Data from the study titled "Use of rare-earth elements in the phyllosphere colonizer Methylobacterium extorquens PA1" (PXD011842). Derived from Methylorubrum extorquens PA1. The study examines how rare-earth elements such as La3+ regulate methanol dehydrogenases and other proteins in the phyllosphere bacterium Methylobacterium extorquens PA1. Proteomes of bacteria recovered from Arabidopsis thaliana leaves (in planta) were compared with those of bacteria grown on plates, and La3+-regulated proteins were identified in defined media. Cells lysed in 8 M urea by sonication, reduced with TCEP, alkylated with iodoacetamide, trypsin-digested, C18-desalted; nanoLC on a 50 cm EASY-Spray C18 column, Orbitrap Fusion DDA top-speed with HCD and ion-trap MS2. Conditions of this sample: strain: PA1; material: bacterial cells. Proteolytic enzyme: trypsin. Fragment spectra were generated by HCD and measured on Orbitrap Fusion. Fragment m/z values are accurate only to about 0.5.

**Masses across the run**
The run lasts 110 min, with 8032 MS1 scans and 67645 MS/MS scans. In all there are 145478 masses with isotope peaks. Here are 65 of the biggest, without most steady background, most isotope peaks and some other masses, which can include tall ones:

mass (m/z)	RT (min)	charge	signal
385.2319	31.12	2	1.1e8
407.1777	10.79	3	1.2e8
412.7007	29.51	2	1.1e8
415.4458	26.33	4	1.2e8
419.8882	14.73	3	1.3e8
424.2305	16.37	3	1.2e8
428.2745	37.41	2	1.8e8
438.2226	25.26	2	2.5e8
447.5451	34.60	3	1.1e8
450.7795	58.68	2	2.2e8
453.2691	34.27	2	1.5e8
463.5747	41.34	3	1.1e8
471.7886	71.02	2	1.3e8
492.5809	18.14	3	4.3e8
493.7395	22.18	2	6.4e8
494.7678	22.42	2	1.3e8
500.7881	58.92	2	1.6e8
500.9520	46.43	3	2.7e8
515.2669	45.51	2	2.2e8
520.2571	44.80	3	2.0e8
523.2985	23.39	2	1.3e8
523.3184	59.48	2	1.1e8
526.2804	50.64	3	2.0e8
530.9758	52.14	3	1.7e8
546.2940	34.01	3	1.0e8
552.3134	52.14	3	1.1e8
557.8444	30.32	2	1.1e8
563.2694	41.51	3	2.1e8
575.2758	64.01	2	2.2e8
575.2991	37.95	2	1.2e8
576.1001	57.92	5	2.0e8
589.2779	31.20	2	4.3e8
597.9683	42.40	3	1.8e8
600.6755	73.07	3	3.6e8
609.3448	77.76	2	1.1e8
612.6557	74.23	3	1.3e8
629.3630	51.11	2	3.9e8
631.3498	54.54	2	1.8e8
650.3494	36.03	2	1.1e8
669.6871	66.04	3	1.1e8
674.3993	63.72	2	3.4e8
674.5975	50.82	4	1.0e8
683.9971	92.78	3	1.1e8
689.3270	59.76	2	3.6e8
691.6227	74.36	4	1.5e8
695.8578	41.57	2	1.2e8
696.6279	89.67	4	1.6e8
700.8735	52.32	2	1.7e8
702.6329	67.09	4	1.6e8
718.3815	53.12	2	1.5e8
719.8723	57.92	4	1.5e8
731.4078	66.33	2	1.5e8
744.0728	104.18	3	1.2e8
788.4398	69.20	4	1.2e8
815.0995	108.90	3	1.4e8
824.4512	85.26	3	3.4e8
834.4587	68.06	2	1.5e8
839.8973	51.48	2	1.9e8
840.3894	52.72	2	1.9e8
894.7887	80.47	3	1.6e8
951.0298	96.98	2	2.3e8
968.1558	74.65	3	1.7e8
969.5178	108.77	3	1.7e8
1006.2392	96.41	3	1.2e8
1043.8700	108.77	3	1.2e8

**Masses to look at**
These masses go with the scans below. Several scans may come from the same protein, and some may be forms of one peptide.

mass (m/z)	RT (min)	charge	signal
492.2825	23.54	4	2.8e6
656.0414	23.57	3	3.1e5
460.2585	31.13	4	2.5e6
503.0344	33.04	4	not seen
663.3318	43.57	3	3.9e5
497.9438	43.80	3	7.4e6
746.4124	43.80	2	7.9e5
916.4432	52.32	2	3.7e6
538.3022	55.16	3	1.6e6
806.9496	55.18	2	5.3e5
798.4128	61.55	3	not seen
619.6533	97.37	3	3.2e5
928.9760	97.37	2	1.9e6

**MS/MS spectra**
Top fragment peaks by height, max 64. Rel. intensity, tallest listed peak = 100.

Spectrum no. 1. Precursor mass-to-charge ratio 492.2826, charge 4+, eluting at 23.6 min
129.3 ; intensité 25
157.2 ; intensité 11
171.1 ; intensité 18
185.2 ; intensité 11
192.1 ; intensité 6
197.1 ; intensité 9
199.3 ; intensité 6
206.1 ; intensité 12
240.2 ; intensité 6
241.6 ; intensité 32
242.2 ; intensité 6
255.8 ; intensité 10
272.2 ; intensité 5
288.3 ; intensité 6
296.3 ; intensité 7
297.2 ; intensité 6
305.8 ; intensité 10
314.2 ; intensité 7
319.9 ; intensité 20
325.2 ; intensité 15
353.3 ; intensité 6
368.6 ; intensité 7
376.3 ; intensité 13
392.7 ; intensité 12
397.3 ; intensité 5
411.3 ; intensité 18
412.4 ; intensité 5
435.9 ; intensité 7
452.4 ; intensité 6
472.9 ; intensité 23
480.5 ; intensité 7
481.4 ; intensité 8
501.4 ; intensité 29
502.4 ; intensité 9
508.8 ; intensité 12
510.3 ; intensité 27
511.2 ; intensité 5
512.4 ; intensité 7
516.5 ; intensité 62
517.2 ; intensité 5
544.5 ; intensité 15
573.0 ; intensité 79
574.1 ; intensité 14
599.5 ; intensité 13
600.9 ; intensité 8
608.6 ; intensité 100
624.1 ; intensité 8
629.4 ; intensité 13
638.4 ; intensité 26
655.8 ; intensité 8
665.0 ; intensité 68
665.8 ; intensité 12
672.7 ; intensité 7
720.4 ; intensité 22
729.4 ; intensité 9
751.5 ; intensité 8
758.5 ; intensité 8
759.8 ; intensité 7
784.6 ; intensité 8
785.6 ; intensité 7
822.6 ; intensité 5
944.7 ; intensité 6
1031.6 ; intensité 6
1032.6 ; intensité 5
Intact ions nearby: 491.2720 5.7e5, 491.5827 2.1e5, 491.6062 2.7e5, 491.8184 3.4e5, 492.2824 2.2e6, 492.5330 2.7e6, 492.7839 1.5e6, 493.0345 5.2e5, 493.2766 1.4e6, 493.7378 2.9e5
Peptide matches:
#1 GKGAPVQIALSGEEKPTRK 99%
Source protein: RND efflux transporter, MFP subunit (TK0001_0802, A0A1P8QN76, Methylorubrum extorquens)
Fragment annotation:
- b5²⁺, 206.1
- b6²⁺, 255.8
- b4-H2O, 296.3
- b4, 314.2
- b7²⁺, 319.9
- b8²⁺, 376.3
- b5, 411.3
- b5 isotope, 412.4
- y8²⁺, 472.9
- y4, 501.4
- y4 isotope, 502.4
- b6, 510.3
- b6 isotope, 511.2
- y9²⁺, 516.5
- y10²⁺, 573.0
- y11-H2O²⁺, 599.5
- y11²⁺, 608.6
- y5, 629.4
- b7, 638.4
- y12²⁺, 665.0
- y13-NH3²⁺ or y13-H2O²⁺, 720.4
- y13²⁺, 729.4
- b8, 751.5
- y6, 758.5
- b9, 822.6
- y8, 944.7
- y9, 1031.6
- y9 isotope, 1032.6

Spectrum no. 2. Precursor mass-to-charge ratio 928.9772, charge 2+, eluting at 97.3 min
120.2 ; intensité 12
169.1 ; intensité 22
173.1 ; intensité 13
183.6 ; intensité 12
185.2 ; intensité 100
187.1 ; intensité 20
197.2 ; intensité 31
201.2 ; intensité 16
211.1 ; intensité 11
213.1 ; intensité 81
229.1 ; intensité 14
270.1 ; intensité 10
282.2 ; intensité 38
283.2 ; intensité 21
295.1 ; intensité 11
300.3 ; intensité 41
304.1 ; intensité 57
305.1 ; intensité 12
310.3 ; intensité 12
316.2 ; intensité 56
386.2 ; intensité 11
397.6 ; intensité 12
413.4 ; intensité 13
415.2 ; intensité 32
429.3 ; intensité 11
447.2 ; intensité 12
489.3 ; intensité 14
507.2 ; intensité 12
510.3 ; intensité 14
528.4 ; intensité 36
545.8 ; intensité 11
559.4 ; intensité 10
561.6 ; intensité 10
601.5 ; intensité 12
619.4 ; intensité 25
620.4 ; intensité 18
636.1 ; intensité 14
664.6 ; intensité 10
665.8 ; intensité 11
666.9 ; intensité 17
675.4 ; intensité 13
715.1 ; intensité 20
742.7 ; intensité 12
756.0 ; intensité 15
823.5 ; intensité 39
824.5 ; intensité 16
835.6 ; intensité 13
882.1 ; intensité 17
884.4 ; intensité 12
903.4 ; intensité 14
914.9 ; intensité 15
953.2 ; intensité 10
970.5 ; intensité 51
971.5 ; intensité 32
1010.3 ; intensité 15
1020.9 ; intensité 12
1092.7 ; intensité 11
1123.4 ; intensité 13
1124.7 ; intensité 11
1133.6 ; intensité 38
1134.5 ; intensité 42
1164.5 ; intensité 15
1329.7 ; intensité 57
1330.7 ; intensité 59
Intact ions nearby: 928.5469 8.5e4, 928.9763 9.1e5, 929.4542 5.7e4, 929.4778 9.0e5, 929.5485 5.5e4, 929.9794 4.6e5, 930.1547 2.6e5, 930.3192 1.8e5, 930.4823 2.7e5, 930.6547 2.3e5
Peptide matches:
#1 IVSLDPVYFGFTVDER 99%
Source protein: RND efflux transporter, MFP subunit (TK0001_0802, A0A1P8QN76, Methylorubrum extorquens)
Fragment annotation:
- imm(F), 120.2
- a2, 185.2
- b2, 213.1
- b3-H2O, 282.2
- b3, 300.3
- y2, 304.1
- b4, 413.4
- b5-H2O, 510.3
- b5, 528.4
- y5, 619.4
- y7, 823.5
- y7 isotope, 824.5
- y8, 970.5
- y8 isotope, 971.5
- y9, 1133.6
- y11, 1329.7
- y11 isotope, 1330.7

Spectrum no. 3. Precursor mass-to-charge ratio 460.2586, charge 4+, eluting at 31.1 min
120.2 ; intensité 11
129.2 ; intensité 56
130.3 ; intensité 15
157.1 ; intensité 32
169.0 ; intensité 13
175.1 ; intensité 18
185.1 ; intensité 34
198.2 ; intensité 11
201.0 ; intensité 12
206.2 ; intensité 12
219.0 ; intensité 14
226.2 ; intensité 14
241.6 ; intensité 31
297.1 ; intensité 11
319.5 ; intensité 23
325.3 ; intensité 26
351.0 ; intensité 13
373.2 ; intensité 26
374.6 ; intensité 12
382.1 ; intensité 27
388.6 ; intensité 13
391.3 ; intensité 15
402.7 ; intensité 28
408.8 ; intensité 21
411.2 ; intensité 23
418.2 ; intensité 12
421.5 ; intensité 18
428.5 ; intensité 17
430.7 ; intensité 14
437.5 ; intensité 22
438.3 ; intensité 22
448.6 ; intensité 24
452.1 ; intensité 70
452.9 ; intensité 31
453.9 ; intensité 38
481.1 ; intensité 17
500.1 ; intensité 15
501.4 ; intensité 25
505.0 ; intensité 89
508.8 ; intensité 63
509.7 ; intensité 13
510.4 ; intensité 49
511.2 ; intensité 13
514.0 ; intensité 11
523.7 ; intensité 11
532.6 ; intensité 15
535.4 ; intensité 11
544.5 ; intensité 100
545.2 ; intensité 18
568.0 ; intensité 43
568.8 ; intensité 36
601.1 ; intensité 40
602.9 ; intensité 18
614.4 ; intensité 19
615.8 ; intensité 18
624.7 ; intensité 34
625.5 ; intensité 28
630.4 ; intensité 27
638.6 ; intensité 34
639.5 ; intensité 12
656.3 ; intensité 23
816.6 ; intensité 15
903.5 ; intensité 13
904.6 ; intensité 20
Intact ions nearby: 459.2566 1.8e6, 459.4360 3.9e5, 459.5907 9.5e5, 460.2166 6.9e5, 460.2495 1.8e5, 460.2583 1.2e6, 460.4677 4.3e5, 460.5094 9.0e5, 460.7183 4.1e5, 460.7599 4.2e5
Compared with scan 1, this peptide measures about 128.10 Da lighter. Shared peaks include that scan's b5, b5²⁺, b6 and b7. Moved by the same mass, divided by the ion's charge: scan 1's y4 to 373.2 (y3 here), y5 to 501.4 (y4 here), y6 to 630.4 (y5 here), y8 to 816.6 (y7 here), y8²⁺ to 408.8 (y7²⁺ here).
Peptide matches:
#1 GKGAPVQIALSGEEKPTR 99%
Source protein: RND efflux transporter, MFP subunit (TK0001_0802, A0A1P8QN76, Methylorubrum extorquens)
Fragment annotation:
- y1, 175.1
- b5²⁺, 206.2
- y3, 373.2
- y7²⁺, 408.8
- b5, 411.2
- y4, 501.4
- y9²⁺, 508.8
- b6, 510.4
- b6 isotope, 511.2
- y10²⁺, 544.5
- y11²⁺, 601.1
- y5, 630.4
- b7, 638.6
- b7 isotope, 639.5
- y7, 816.6
- y8, 903.5

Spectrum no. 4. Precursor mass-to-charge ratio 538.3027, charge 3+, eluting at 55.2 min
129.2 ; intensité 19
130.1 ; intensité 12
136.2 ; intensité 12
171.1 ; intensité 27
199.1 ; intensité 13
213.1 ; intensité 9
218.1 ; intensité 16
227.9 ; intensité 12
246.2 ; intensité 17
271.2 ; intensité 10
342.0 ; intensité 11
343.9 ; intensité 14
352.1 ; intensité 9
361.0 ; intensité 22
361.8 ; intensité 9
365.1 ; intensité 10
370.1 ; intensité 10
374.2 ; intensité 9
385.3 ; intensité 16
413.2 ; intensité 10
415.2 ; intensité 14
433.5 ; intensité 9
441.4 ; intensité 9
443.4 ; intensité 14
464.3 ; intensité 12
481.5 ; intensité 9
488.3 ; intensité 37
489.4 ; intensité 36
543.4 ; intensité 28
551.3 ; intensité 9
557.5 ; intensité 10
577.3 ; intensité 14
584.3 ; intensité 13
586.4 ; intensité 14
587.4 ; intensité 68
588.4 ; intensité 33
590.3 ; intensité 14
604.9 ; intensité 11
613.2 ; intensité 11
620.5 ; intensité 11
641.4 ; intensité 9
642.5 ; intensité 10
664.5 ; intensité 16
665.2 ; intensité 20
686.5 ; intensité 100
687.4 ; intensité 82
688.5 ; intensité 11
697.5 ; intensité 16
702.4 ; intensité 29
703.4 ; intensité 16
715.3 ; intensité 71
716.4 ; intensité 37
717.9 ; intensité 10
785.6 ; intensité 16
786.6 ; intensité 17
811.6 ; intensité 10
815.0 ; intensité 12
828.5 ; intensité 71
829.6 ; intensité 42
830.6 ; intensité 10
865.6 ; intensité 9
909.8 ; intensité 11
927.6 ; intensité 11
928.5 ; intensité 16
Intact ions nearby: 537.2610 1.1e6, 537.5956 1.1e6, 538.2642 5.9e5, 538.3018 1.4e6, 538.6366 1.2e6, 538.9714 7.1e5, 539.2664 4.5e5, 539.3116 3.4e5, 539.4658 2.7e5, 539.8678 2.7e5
Peptide matches:
#1 DGLKGDELVVVNGVAK 99%
Source protein: RND efflux transporter, MFP subunit (TK0001_0802, A0A1P8QN76, Methylorubrum extorquens)
Fragment annotation:
- y2, 218.1
- y7²⁺, 343.9
- y4, 374.2
- b9²⁺, 464.3
- y5, 488.3
- y6, 587.4
- y6 isotope, 588.4
- b12²⁺, 620.5
- y13²⁺, 664.5
- y7, 686.5
- b7, 715.3
- b7 isotope, 716.4
- y8, 785.6
- b8, 828.5
- b8 isotope, 829.6
- b9, 927.6

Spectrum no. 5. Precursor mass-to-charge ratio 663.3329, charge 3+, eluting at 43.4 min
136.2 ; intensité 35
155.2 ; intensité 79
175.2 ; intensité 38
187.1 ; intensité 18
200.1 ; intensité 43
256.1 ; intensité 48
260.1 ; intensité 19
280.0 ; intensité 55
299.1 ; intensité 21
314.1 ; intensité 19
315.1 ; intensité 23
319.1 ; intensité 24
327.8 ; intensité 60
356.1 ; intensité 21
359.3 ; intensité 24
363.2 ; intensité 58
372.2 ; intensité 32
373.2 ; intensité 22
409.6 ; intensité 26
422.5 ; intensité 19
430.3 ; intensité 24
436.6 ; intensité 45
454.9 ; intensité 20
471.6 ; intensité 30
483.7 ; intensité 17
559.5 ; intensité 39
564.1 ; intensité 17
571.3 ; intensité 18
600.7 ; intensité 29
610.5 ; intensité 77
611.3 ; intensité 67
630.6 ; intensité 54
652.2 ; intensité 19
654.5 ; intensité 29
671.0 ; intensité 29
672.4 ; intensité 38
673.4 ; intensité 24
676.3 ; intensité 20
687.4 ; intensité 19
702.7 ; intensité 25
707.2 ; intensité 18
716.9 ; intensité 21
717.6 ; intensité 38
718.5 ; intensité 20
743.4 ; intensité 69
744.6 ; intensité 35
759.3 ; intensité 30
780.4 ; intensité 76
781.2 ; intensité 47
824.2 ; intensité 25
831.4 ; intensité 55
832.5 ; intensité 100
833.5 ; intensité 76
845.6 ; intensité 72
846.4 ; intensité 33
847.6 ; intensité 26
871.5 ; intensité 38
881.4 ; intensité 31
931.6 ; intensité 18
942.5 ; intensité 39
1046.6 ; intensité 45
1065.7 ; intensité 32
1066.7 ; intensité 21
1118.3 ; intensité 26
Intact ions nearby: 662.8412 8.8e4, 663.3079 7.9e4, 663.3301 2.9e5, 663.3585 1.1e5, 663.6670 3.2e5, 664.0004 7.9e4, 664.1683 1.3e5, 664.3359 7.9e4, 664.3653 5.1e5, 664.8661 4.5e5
Peptide matches:
#1 RQASQTAQADVDSAEAALR 99%
Source protein: RND efflux transporter, MFP subunit (TK0001_0802, A0A1P8QN76, Methylorubrum extorquens)
Fragment annotation:
- y1, 175.2
- y3, 359.3
- b7²⁺, 372.2
- y4, 430.3
- b8²⁺, 436.6
- y5, 559.5
- b5, 571.3
- y6, 630.6
- b6-H2O, 654.5
- b13-H2O²⁺, 671.0
- b6, 672.4
- y7, 717.6
- y7 isotope, 718.5
- b7, 743.4
- b7 isotope, 744.6
- y8, 832.5
- b8, 871.5
- y9, 931.6
- b9, 942.5
- y10, 1046.6

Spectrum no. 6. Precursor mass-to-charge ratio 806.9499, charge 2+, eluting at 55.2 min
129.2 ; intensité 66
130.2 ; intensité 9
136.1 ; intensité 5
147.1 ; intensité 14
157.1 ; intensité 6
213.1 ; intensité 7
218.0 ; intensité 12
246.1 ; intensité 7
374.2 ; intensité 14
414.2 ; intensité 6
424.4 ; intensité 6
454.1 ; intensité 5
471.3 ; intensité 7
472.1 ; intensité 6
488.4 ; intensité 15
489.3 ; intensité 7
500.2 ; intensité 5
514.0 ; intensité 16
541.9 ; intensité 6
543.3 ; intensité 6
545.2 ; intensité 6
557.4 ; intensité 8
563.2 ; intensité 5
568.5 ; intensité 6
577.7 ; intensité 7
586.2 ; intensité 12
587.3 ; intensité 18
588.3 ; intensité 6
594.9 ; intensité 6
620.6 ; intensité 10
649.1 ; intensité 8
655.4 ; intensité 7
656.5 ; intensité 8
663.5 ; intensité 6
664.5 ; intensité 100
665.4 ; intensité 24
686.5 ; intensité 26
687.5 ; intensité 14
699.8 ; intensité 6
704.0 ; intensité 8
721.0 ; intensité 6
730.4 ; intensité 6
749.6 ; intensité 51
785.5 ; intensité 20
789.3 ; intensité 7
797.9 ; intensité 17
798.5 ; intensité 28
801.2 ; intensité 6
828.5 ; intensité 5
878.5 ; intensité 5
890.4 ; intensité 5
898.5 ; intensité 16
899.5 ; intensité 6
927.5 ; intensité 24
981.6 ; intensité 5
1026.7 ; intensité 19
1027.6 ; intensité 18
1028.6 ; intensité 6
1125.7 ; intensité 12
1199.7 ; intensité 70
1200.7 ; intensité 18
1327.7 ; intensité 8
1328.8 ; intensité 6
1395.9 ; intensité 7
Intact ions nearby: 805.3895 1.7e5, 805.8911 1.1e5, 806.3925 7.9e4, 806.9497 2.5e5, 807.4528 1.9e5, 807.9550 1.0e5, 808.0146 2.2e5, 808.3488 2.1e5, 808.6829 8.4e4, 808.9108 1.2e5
Same neutral mass as scan 4, in a different charge state and at about the same time. Recurring here: that scan's b12²⁺, y2, y4, y5, y6, y7, y8 and y13²⁺.
Peptide matches:
#1 DGLKGDELVVVNGVAK 99%
Source protein: RND efflux transporter, MFP subunit (TK0001_0802, A0A1P8QN76, Methylorubrum extorquens)
Fragment annotation:
- y1-H2O, 129.2
- y1, 147.1
- y2, 218.0
- y4, 374.2
- b4, 414.2
- b5-NH3, 454.1
- y5, 488.4
- b10²⁺, 514.0
- b6-H2O, 568.5
- b6, 586.2
- y6, 587.3
- y6 isotope, 588.3
- b12²⁺, 620.6
- y13²⁺, 664.5
- y7, 686.5
- y7 isotope, 687.5
- y14²⁺, 721.0
- y15²⁺, 749.6
- y8, 785.5
- precursor-H2O²⁺, 797.9
- b8, 828.5
- y9, 898.5
- b9, 927.5
- b10, 1026.7
- b11, 1125.7
- y12, 1199.7
- y12 isotope, 1200.7
- y13, 1327.7
- y13 isotope, 1328.8
- b14, 1395.9

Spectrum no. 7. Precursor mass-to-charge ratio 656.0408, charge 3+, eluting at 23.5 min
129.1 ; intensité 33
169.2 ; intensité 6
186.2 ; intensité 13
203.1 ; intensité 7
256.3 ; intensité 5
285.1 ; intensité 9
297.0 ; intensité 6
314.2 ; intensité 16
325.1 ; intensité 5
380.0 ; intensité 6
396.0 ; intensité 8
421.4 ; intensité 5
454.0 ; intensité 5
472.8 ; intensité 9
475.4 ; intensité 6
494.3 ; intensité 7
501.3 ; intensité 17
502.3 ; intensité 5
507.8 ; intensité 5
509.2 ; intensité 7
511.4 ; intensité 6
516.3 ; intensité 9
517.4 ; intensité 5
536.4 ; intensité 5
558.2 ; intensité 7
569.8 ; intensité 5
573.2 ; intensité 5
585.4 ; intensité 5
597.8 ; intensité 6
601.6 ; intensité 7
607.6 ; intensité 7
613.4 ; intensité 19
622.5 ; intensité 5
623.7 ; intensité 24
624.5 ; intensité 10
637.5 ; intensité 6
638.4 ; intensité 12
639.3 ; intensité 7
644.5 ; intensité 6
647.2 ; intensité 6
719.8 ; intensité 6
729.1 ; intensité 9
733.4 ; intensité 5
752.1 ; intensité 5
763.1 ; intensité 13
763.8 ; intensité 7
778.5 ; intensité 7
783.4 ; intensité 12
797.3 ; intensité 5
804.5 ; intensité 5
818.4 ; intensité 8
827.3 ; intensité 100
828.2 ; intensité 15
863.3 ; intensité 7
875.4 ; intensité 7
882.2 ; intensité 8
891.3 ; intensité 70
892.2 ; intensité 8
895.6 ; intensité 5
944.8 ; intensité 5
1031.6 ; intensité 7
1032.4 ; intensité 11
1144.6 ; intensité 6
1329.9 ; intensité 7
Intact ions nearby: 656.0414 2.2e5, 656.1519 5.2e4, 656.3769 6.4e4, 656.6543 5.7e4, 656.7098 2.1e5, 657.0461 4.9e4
Same neutral mass as scan 1, in a different charge state and at about the same time. Recurring here: that scan's b4, b7, y4, y8²⁺, y9, y9²⁺ and y13²⁺.
Peptide matches:
#1 GKGAPVQIALSGEEKPTRK 99%
Source protein: RND efflux transporter, MFP subunit (TK0001_0802, A0A1P8QN76, Methylorubrum extorquens)
Fragment annotation:
- y1-H2O, 129.1
- b2, 186.2
- y2-H2O, 285.1
- b4, 314.2
- y8²⁺, 472.8
- y4, 501.3
- y4 isotope, 502.3
- y9²⁺, 516.3
- b7, 638.4
- y13²⁺, 729.1
- y14²⁺, 778.5
- b9-H2O, 804.5
- y15-H2O²⁺ or y15-NH3²⁺, 818.4
- y15²⁺, 827.3
- y17²⁺, 891.3
- y9, 1031.6
- y10, 1144.6

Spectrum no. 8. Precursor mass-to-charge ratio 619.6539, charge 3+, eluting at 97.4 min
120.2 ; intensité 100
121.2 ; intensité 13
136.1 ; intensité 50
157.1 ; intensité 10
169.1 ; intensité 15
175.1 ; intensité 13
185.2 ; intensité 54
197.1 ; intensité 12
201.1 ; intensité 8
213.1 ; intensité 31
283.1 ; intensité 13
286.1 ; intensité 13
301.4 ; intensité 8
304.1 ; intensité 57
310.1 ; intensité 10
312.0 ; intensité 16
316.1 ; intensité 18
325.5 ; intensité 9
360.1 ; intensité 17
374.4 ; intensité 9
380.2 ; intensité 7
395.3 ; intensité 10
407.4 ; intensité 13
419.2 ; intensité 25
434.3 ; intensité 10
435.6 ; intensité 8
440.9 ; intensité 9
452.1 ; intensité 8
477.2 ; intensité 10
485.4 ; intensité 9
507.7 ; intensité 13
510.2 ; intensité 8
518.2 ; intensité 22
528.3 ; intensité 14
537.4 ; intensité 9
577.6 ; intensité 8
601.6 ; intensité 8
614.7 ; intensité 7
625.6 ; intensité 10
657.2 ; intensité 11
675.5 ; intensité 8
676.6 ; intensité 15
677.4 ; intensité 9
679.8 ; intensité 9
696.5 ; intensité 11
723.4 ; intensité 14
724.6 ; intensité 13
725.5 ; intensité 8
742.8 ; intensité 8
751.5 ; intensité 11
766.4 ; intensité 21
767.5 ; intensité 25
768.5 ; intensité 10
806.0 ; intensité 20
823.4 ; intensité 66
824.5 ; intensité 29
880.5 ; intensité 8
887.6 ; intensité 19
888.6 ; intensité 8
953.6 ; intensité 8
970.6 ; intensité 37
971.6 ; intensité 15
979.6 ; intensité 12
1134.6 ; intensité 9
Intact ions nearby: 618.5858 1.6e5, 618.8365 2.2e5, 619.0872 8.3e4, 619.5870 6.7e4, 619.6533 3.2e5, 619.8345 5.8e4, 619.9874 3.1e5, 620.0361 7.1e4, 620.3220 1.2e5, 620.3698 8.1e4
The same neutral mass as scan 2, in a different charge state and at about the same time. The peaks in common include scan 2's b2, b5, y2, y7 and y8.
Peptide matches:
#1 IVSLDPVYFGFTVDER 99%
Source protein: RND efflux transporter, MFP subunit (TK0001_0802, A0A1P8QN76, Methylorubrum extorquens)
Fragment annotation:
- imm(F), 120.2
- imm(Y), 136.1
- y1-H2O, 157.1
- y1, 175.1
- a2, 185.2
- b2, 213.1
- y2, 304.1
- b4-H2O, 395.3
- y3, 419.2
- b5-H2O, 510.2
- y4, 518.2
- b5, 528.3
- b10-H2O²⁺, 537.4
- y6, 766.4
- y7, 823.4
- y7 isotope, 824.5
- y8, 970.6
- y8 isotope, 971.6

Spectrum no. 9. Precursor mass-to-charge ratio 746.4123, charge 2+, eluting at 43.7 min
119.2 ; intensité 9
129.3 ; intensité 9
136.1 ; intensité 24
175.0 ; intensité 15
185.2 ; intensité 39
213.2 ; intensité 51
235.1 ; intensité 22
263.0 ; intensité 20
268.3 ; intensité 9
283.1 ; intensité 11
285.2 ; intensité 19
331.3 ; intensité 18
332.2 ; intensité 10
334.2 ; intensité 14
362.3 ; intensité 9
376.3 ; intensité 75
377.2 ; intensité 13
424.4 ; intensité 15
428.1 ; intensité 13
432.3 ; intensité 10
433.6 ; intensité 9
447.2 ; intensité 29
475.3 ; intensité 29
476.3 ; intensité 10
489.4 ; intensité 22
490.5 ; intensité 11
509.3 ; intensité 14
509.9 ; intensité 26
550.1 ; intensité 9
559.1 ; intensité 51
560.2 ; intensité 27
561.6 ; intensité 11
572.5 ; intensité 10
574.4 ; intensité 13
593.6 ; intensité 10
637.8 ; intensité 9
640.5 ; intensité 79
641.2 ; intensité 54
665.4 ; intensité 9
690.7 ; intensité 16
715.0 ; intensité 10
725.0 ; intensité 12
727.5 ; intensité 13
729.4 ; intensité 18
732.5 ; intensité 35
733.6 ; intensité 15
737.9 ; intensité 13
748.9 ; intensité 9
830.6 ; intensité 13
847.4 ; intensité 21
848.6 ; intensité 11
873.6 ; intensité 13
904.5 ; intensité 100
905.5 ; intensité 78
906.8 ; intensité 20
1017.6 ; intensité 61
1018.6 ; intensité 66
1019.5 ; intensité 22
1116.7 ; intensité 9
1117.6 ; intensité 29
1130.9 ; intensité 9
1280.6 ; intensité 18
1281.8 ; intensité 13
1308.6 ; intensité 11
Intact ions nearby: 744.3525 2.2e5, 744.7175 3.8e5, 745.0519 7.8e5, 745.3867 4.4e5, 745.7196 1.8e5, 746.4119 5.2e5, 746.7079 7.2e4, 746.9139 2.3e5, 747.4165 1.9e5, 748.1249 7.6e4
Peptide matches:
#1 IVYVLGDGDKVSAR 99%
Source protein: RND efflux transporter, MFP subunit (TK0001_0802, A0A1P8QN76, Methylorubrum extorquens)
Fragment annotation:
- imm(Y), 136.1
- y1, 175.0
- a2, 185.2
- b2, 213.2
- b3, 376.3
- b3 isotope, 377.2
- y8²⁺, 424.4
- y4, 432.3
- b4, 475.3
- b4 isotope, 476.3
- y10²⁺, 509.3
- y11²⁺, 559.1
- y12²⁺, 640.5
- y7, 732.5
- y7 isotope, 733.6
- y8, 847.4
- y9, 904.5
- y10, 1017.6
- y11, 1116.7

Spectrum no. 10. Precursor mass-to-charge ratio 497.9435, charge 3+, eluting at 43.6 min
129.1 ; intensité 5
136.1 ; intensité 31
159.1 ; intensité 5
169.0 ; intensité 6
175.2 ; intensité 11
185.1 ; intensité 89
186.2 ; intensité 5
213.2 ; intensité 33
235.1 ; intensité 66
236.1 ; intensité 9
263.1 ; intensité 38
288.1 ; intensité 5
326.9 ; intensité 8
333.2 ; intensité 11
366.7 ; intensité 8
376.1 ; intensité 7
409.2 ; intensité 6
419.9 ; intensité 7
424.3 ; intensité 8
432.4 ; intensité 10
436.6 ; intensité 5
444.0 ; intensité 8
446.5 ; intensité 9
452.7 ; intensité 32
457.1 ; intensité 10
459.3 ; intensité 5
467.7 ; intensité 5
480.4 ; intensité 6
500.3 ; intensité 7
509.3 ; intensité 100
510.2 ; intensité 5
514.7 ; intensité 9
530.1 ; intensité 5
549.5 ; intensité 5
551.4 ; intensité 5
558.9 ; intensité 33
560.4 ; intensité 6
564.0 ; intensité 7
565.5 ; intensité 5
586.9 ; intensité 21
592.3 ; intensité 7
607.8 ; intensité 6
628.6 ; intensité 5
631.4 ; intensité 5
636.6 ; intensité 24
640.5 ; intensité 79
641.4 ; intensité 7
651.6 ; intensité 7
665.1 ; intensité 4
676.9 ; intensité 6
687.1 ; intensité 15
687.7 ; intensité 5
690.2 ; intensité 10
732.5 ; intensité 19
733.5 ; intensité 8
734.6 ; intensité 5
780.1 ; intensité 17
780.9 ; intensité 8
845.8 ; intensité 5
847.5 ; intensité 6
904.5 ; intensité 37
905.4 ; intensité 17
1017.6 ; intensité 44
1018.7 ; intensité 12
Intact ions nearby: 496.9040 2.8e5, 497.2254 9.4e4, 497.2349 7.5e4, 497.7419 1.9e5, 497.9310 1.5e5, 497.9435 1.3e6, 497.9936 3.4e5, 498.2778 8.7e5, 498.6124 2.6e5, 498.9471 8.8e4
Same neutral mass as scan 9, in a different charge state and at about the same time. Recurring here: scan 9's y7, y8, y8²⁺, y9, y10, y10²⁺, y11²⁺ and y12²⁺.
Peptide matches:
#1 IVYVLGDGDKVSAR 99%
Source protein: RND efflux transporter, MFP subunit (TK0001_0802, A0A1P8QN76, Methylorubrum extorquens)
Fragment annotation:
- imm(Y), 136.1
- y1, 175.2
- a2, 185.1
- b2, 213.2
- y3, 333.2
- y7²⁺, 366.7
- b8²⁺, 409.2
- y8²⁺, 424.3
- y4, 432.4
- y9²⁺, 452.7
- y10²⁺, 509.3
- y11²⁺, 558.9
- y5, 560.4
- y12²⁺, 640.5
- y13²⁺, 690.2
- y7, 732.5
- y7 isotope, 733.5
- y8, 847.5
- y9, 904.5
- y9 isotope, 905.4
- y10, 1017.6
- y10 isotope, 1018.7

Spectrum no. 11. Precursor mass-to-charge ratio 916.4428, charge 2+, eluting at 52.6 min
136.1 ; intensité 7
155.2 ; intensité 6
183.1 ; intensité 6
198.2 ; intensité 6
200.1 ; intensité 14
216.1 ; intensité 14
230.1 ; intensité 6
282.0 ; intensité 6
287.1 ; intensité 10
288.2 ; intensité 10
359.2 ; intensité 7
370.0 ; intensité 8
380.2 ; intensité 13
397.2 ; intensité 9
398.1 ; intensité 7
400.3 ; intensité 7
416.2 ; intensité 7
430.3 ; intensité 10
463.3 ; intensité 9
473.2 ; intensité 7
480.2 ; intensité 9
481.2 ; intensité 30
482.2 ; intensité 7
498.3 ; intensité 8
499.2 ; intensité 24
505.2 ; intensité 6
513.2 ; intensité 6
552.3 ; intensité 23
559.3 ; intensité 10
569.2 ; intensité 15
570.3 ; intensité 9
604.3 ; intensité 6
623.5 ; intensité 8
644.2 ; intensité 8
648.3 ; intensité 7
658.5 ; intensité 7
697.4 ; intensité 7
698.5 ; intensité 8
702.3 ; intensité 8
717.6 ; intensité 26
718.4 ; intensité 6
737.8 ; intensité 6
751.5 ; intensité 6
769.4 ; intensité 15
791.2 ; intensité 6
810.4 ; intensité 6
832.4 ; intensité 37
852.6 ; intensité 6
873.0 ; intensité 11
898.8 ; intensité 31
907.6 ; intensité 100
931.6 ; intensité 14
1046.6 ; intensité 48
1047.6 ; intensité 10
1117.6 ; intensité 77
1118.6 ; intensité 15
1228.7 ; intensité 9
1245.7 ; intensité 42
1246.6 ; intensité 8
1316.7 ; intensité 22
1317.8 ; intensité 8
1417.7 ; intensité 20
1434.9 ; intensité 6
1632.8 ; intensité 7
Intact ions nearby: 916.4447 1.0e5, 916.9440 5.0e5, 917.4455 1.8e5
Against scan 5, this peptide measures about 156.11 Da lighter. Shared peaks include that scan's y3, y4, y8, y9 and y10.
Peptide matches:
#1 QASQTAQADVDSAEAALR 99%
Source protein: RND efflux transporter, MFP subunit (TK0001_0802, A0A1P8QN76, Methylorubrum extorquens)
Fragment annotation:
- b2-NH3, 183.1
- b2, 200.1
- b3, 287.1
- y3, 359.2
- b4-H2O, 397.2
- y4, 430.3
- b5-H2O, 498.3
- b5-NH3, 499.2
- y5 or a6, 559.3
- b6-H2O, 569.2
- y12²⁺, 623.5
- b7-H2O, 697.4
- b8-NH3, 769.4
- y8, 832.4
- y17²⁺, 852.6
- precursor-H2O²⁺, 907.6
- y9, 931.6
- y10, 1046.6
- y10 isotope, 1047.6
- y11, 1117.6
- y11 isotope, 1118.6
- y12, 1245.7
- y12 isotope, 1246.6
- y13, 1316.7
- y13 isotope, 1317.8
- y14, 1417.7
- y16, 1632.8

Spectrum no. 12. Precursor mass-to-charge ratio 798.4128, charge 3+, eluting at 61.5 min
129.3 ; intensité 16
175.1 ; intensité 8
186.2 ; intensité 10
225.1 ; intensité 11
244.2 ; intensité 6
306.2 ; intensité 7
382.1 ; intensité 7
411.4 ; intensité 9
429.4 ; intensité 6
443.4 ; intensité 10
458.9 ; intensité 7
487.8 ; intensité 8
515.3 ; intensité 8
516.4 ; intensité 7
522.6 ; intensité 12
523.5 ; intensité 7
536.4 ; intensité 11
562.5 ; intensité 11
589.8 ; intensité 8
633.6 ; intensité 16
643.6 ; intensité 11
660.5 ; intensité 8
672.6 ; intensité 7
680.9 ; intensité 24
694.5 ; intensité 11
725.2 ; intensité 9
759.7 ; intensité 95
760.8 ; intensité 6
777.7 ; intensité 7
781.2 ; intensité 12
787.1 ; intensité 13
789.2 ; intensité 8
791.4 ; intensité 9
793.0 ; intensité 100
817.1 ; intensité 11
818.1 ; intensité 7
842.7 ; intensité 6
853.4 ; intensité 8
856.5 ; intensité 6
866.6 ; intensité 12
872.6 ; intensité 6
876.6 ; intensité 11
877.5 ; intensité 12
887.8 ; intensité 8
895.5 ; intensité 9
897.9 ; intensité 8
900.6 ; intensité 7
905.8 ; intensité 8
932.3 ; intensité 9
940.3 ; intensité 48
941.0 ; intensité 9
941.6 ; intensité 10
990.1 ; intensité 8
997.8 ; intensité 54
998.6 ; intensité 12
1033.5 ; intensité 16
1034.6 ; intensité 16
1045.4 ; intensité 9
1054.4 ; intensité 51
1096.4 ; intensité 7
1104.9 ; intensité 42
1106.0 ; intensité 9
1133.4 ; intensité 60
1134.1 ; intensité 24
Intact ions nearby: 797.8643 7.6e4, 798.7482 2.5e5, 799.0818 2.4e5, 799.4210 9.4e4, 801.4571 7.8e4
Peptide matches:
#1 KGTLDFVDNRVDNQTGTMLLR 99%
Source protein: RND efflux transporter, MFP subunit (TK0001_0802, A0A1P8QN76, Methylorubrum extorquens)
Fragment annotation:
- y1, 175.1
- b2, 186.2
- y5, 633.6
- b12²⁺, 680.9
- y13²⁺, 759.7
- y7, 791.4
- y14²⁺, 817.1
- y15²⁺, 866.6
- b8, 876.6
- y16²⁺, 940.3
- y17²⁺, 997.8
- y9, 1033.5
- y18²⁺, 1054.4
- y19²⁺, 1104.9
- y20²⁺, 1133.4

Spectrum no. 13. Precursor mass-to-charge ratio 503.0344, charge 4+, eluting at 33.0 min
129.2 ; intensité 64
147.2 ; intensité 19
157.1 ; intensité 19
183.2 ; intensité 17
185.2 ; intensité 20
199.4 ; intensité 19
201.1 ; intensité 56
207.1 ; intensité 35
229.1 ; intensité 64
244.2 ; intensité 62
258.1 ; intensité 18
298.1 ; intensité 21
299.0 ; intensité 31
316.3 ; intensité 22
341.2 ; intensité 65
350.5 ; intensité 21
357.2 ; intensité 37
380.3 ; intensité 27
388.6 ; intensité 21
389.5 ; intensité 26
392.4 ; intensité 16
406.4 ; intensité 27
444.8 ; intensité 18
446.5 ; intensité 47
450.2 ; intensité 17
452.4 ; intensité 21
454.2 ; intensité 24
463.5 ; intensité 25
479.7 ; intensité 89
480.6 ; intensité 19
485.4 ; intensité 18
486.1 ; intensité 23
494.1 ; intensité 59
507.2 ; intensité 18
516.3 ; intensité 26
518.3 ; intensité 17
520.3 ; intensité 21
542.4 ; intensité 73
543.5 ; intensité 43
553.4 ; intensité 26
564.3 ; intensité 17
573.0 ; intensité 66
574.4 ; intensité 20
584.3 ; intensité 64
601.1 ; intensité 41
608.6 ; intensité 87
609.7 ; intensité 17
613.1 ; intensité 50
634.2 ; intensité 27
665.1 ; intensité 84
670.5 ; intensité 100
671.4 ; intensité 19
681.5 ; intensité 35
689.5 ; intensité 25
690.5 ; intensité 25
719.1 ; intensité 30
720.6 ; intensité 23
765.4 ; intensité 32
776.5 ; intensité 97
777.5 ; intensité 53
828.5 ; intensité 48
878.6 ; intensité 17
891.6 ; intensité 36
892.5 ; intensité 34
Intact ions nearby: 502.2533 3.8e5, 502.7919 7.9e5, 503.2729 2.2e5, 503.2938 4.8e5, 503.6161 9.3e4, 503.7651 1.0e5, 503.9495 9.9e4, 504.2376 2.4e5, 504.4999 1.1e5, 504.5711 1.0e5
Against scan 1, this peptide measures about 43.01 Da heavier. Recurring here: that scan's y9²⁺, y10²⁺, y11²⁺ and y12²⁺. Moved by the same mass, divided by the ion's charge: scan 1's b4 to 357.2, b5 to 454.2, b6 to 553.4, b7 to 681.5, b7²⁺ to 341.2.
Peptide matches:
#1 (carb)-GKGAPVQIALSGEEKPTRK 80%
Source protein: RND efflux transporter, MFP subunit (TK0001_0802, A0A1P8QN76, Methylorubrum extorquens), if the peptide is right
Fragment annotation:
- y1, 147.2
- a2, 201.1
- b2, 229.1
- a3, 258.1
- b7²⁺, 341.2
- b4, 357.2
- b5, 454.2
- y9²⁺, 516.3
- b6, 553.4
- y10²⁺, 573.0
- y11²⁺, 608.6
- y12²⁺, 665.1
- b7, 681.5

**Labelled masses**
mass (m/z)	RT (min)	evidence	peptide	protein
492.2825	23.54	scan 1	GKGAPVQIALSGEEKPTRK	RND efflux transporter, MFP subunit (A0A1P8QN76)
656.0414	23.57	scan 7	GKGAPVQIALSGEEKPTRK	RND efflux transporter, MFP subunit (A0A1P8QN76)
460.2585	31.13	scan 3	GKGAPVQIALSGEEKPTR	RND efflux transporter, MFP subunit (A0A1P8QN76)
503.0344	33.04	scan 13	(carb)-GKGAPVQIALSGEEKPTRK (uncertain)	RND efflux transporter, MFP subunit (A0A1P8QN76), if the peptide is right
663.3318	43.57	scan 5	RQASQTAQADVDSAEAALR	RND efflux transporter, MFP subunit (A0A1P8QN76)
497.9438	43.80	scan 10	IVYVLGDGDKVSAR	RND efflux transporter, MFP subunit (A0A1P8QN76)
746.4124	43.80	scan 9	IVYVLGDGDKVSAR	RND efflux transporter, MFP subunit (A0A1P8QN76)
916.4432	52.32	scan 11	QASQTAQADVDSAEAALR	RND efflux transporter, MFP subunit (A0A1P8QN76)
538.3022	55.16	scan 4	DGLKGDELVVVNGVAK	RND efflux transporter, MFP subunit (A0A1P8QN76)
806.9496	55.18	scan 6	DGLKGDELVVVNGVAK	RND efflux transporter, MFP subunit (A0A1P8QN76)
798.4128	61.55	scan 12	KGTLDFVDNRVDNQTGTMLLR	RND efflux transporter, MFP subunit (A0A1P8QN76)
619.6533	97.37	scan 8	IVSLDPVYFGFTVDER	RND efflux transporter, MFP subunit (A0A1P8QN76)
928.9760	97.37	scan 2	IVSLDPVYFGFTVDER	RND efflux transporter, MFP subunit (A0A1P8QN76)

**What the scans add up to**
- Scans 1, 2, 3, 4, 5, 6, 7, 8, 9, 10, 11 and 12: 8 peptides of RND efflux transporter, MFP subunit (TK0001_0802, A0A1P8QN76, Methylorubrum extorquens). These scans cover residues 144-162, 202-217, 236-274, 318-331 and 347-362 of its 381 residues. Scan 13 may belong here too.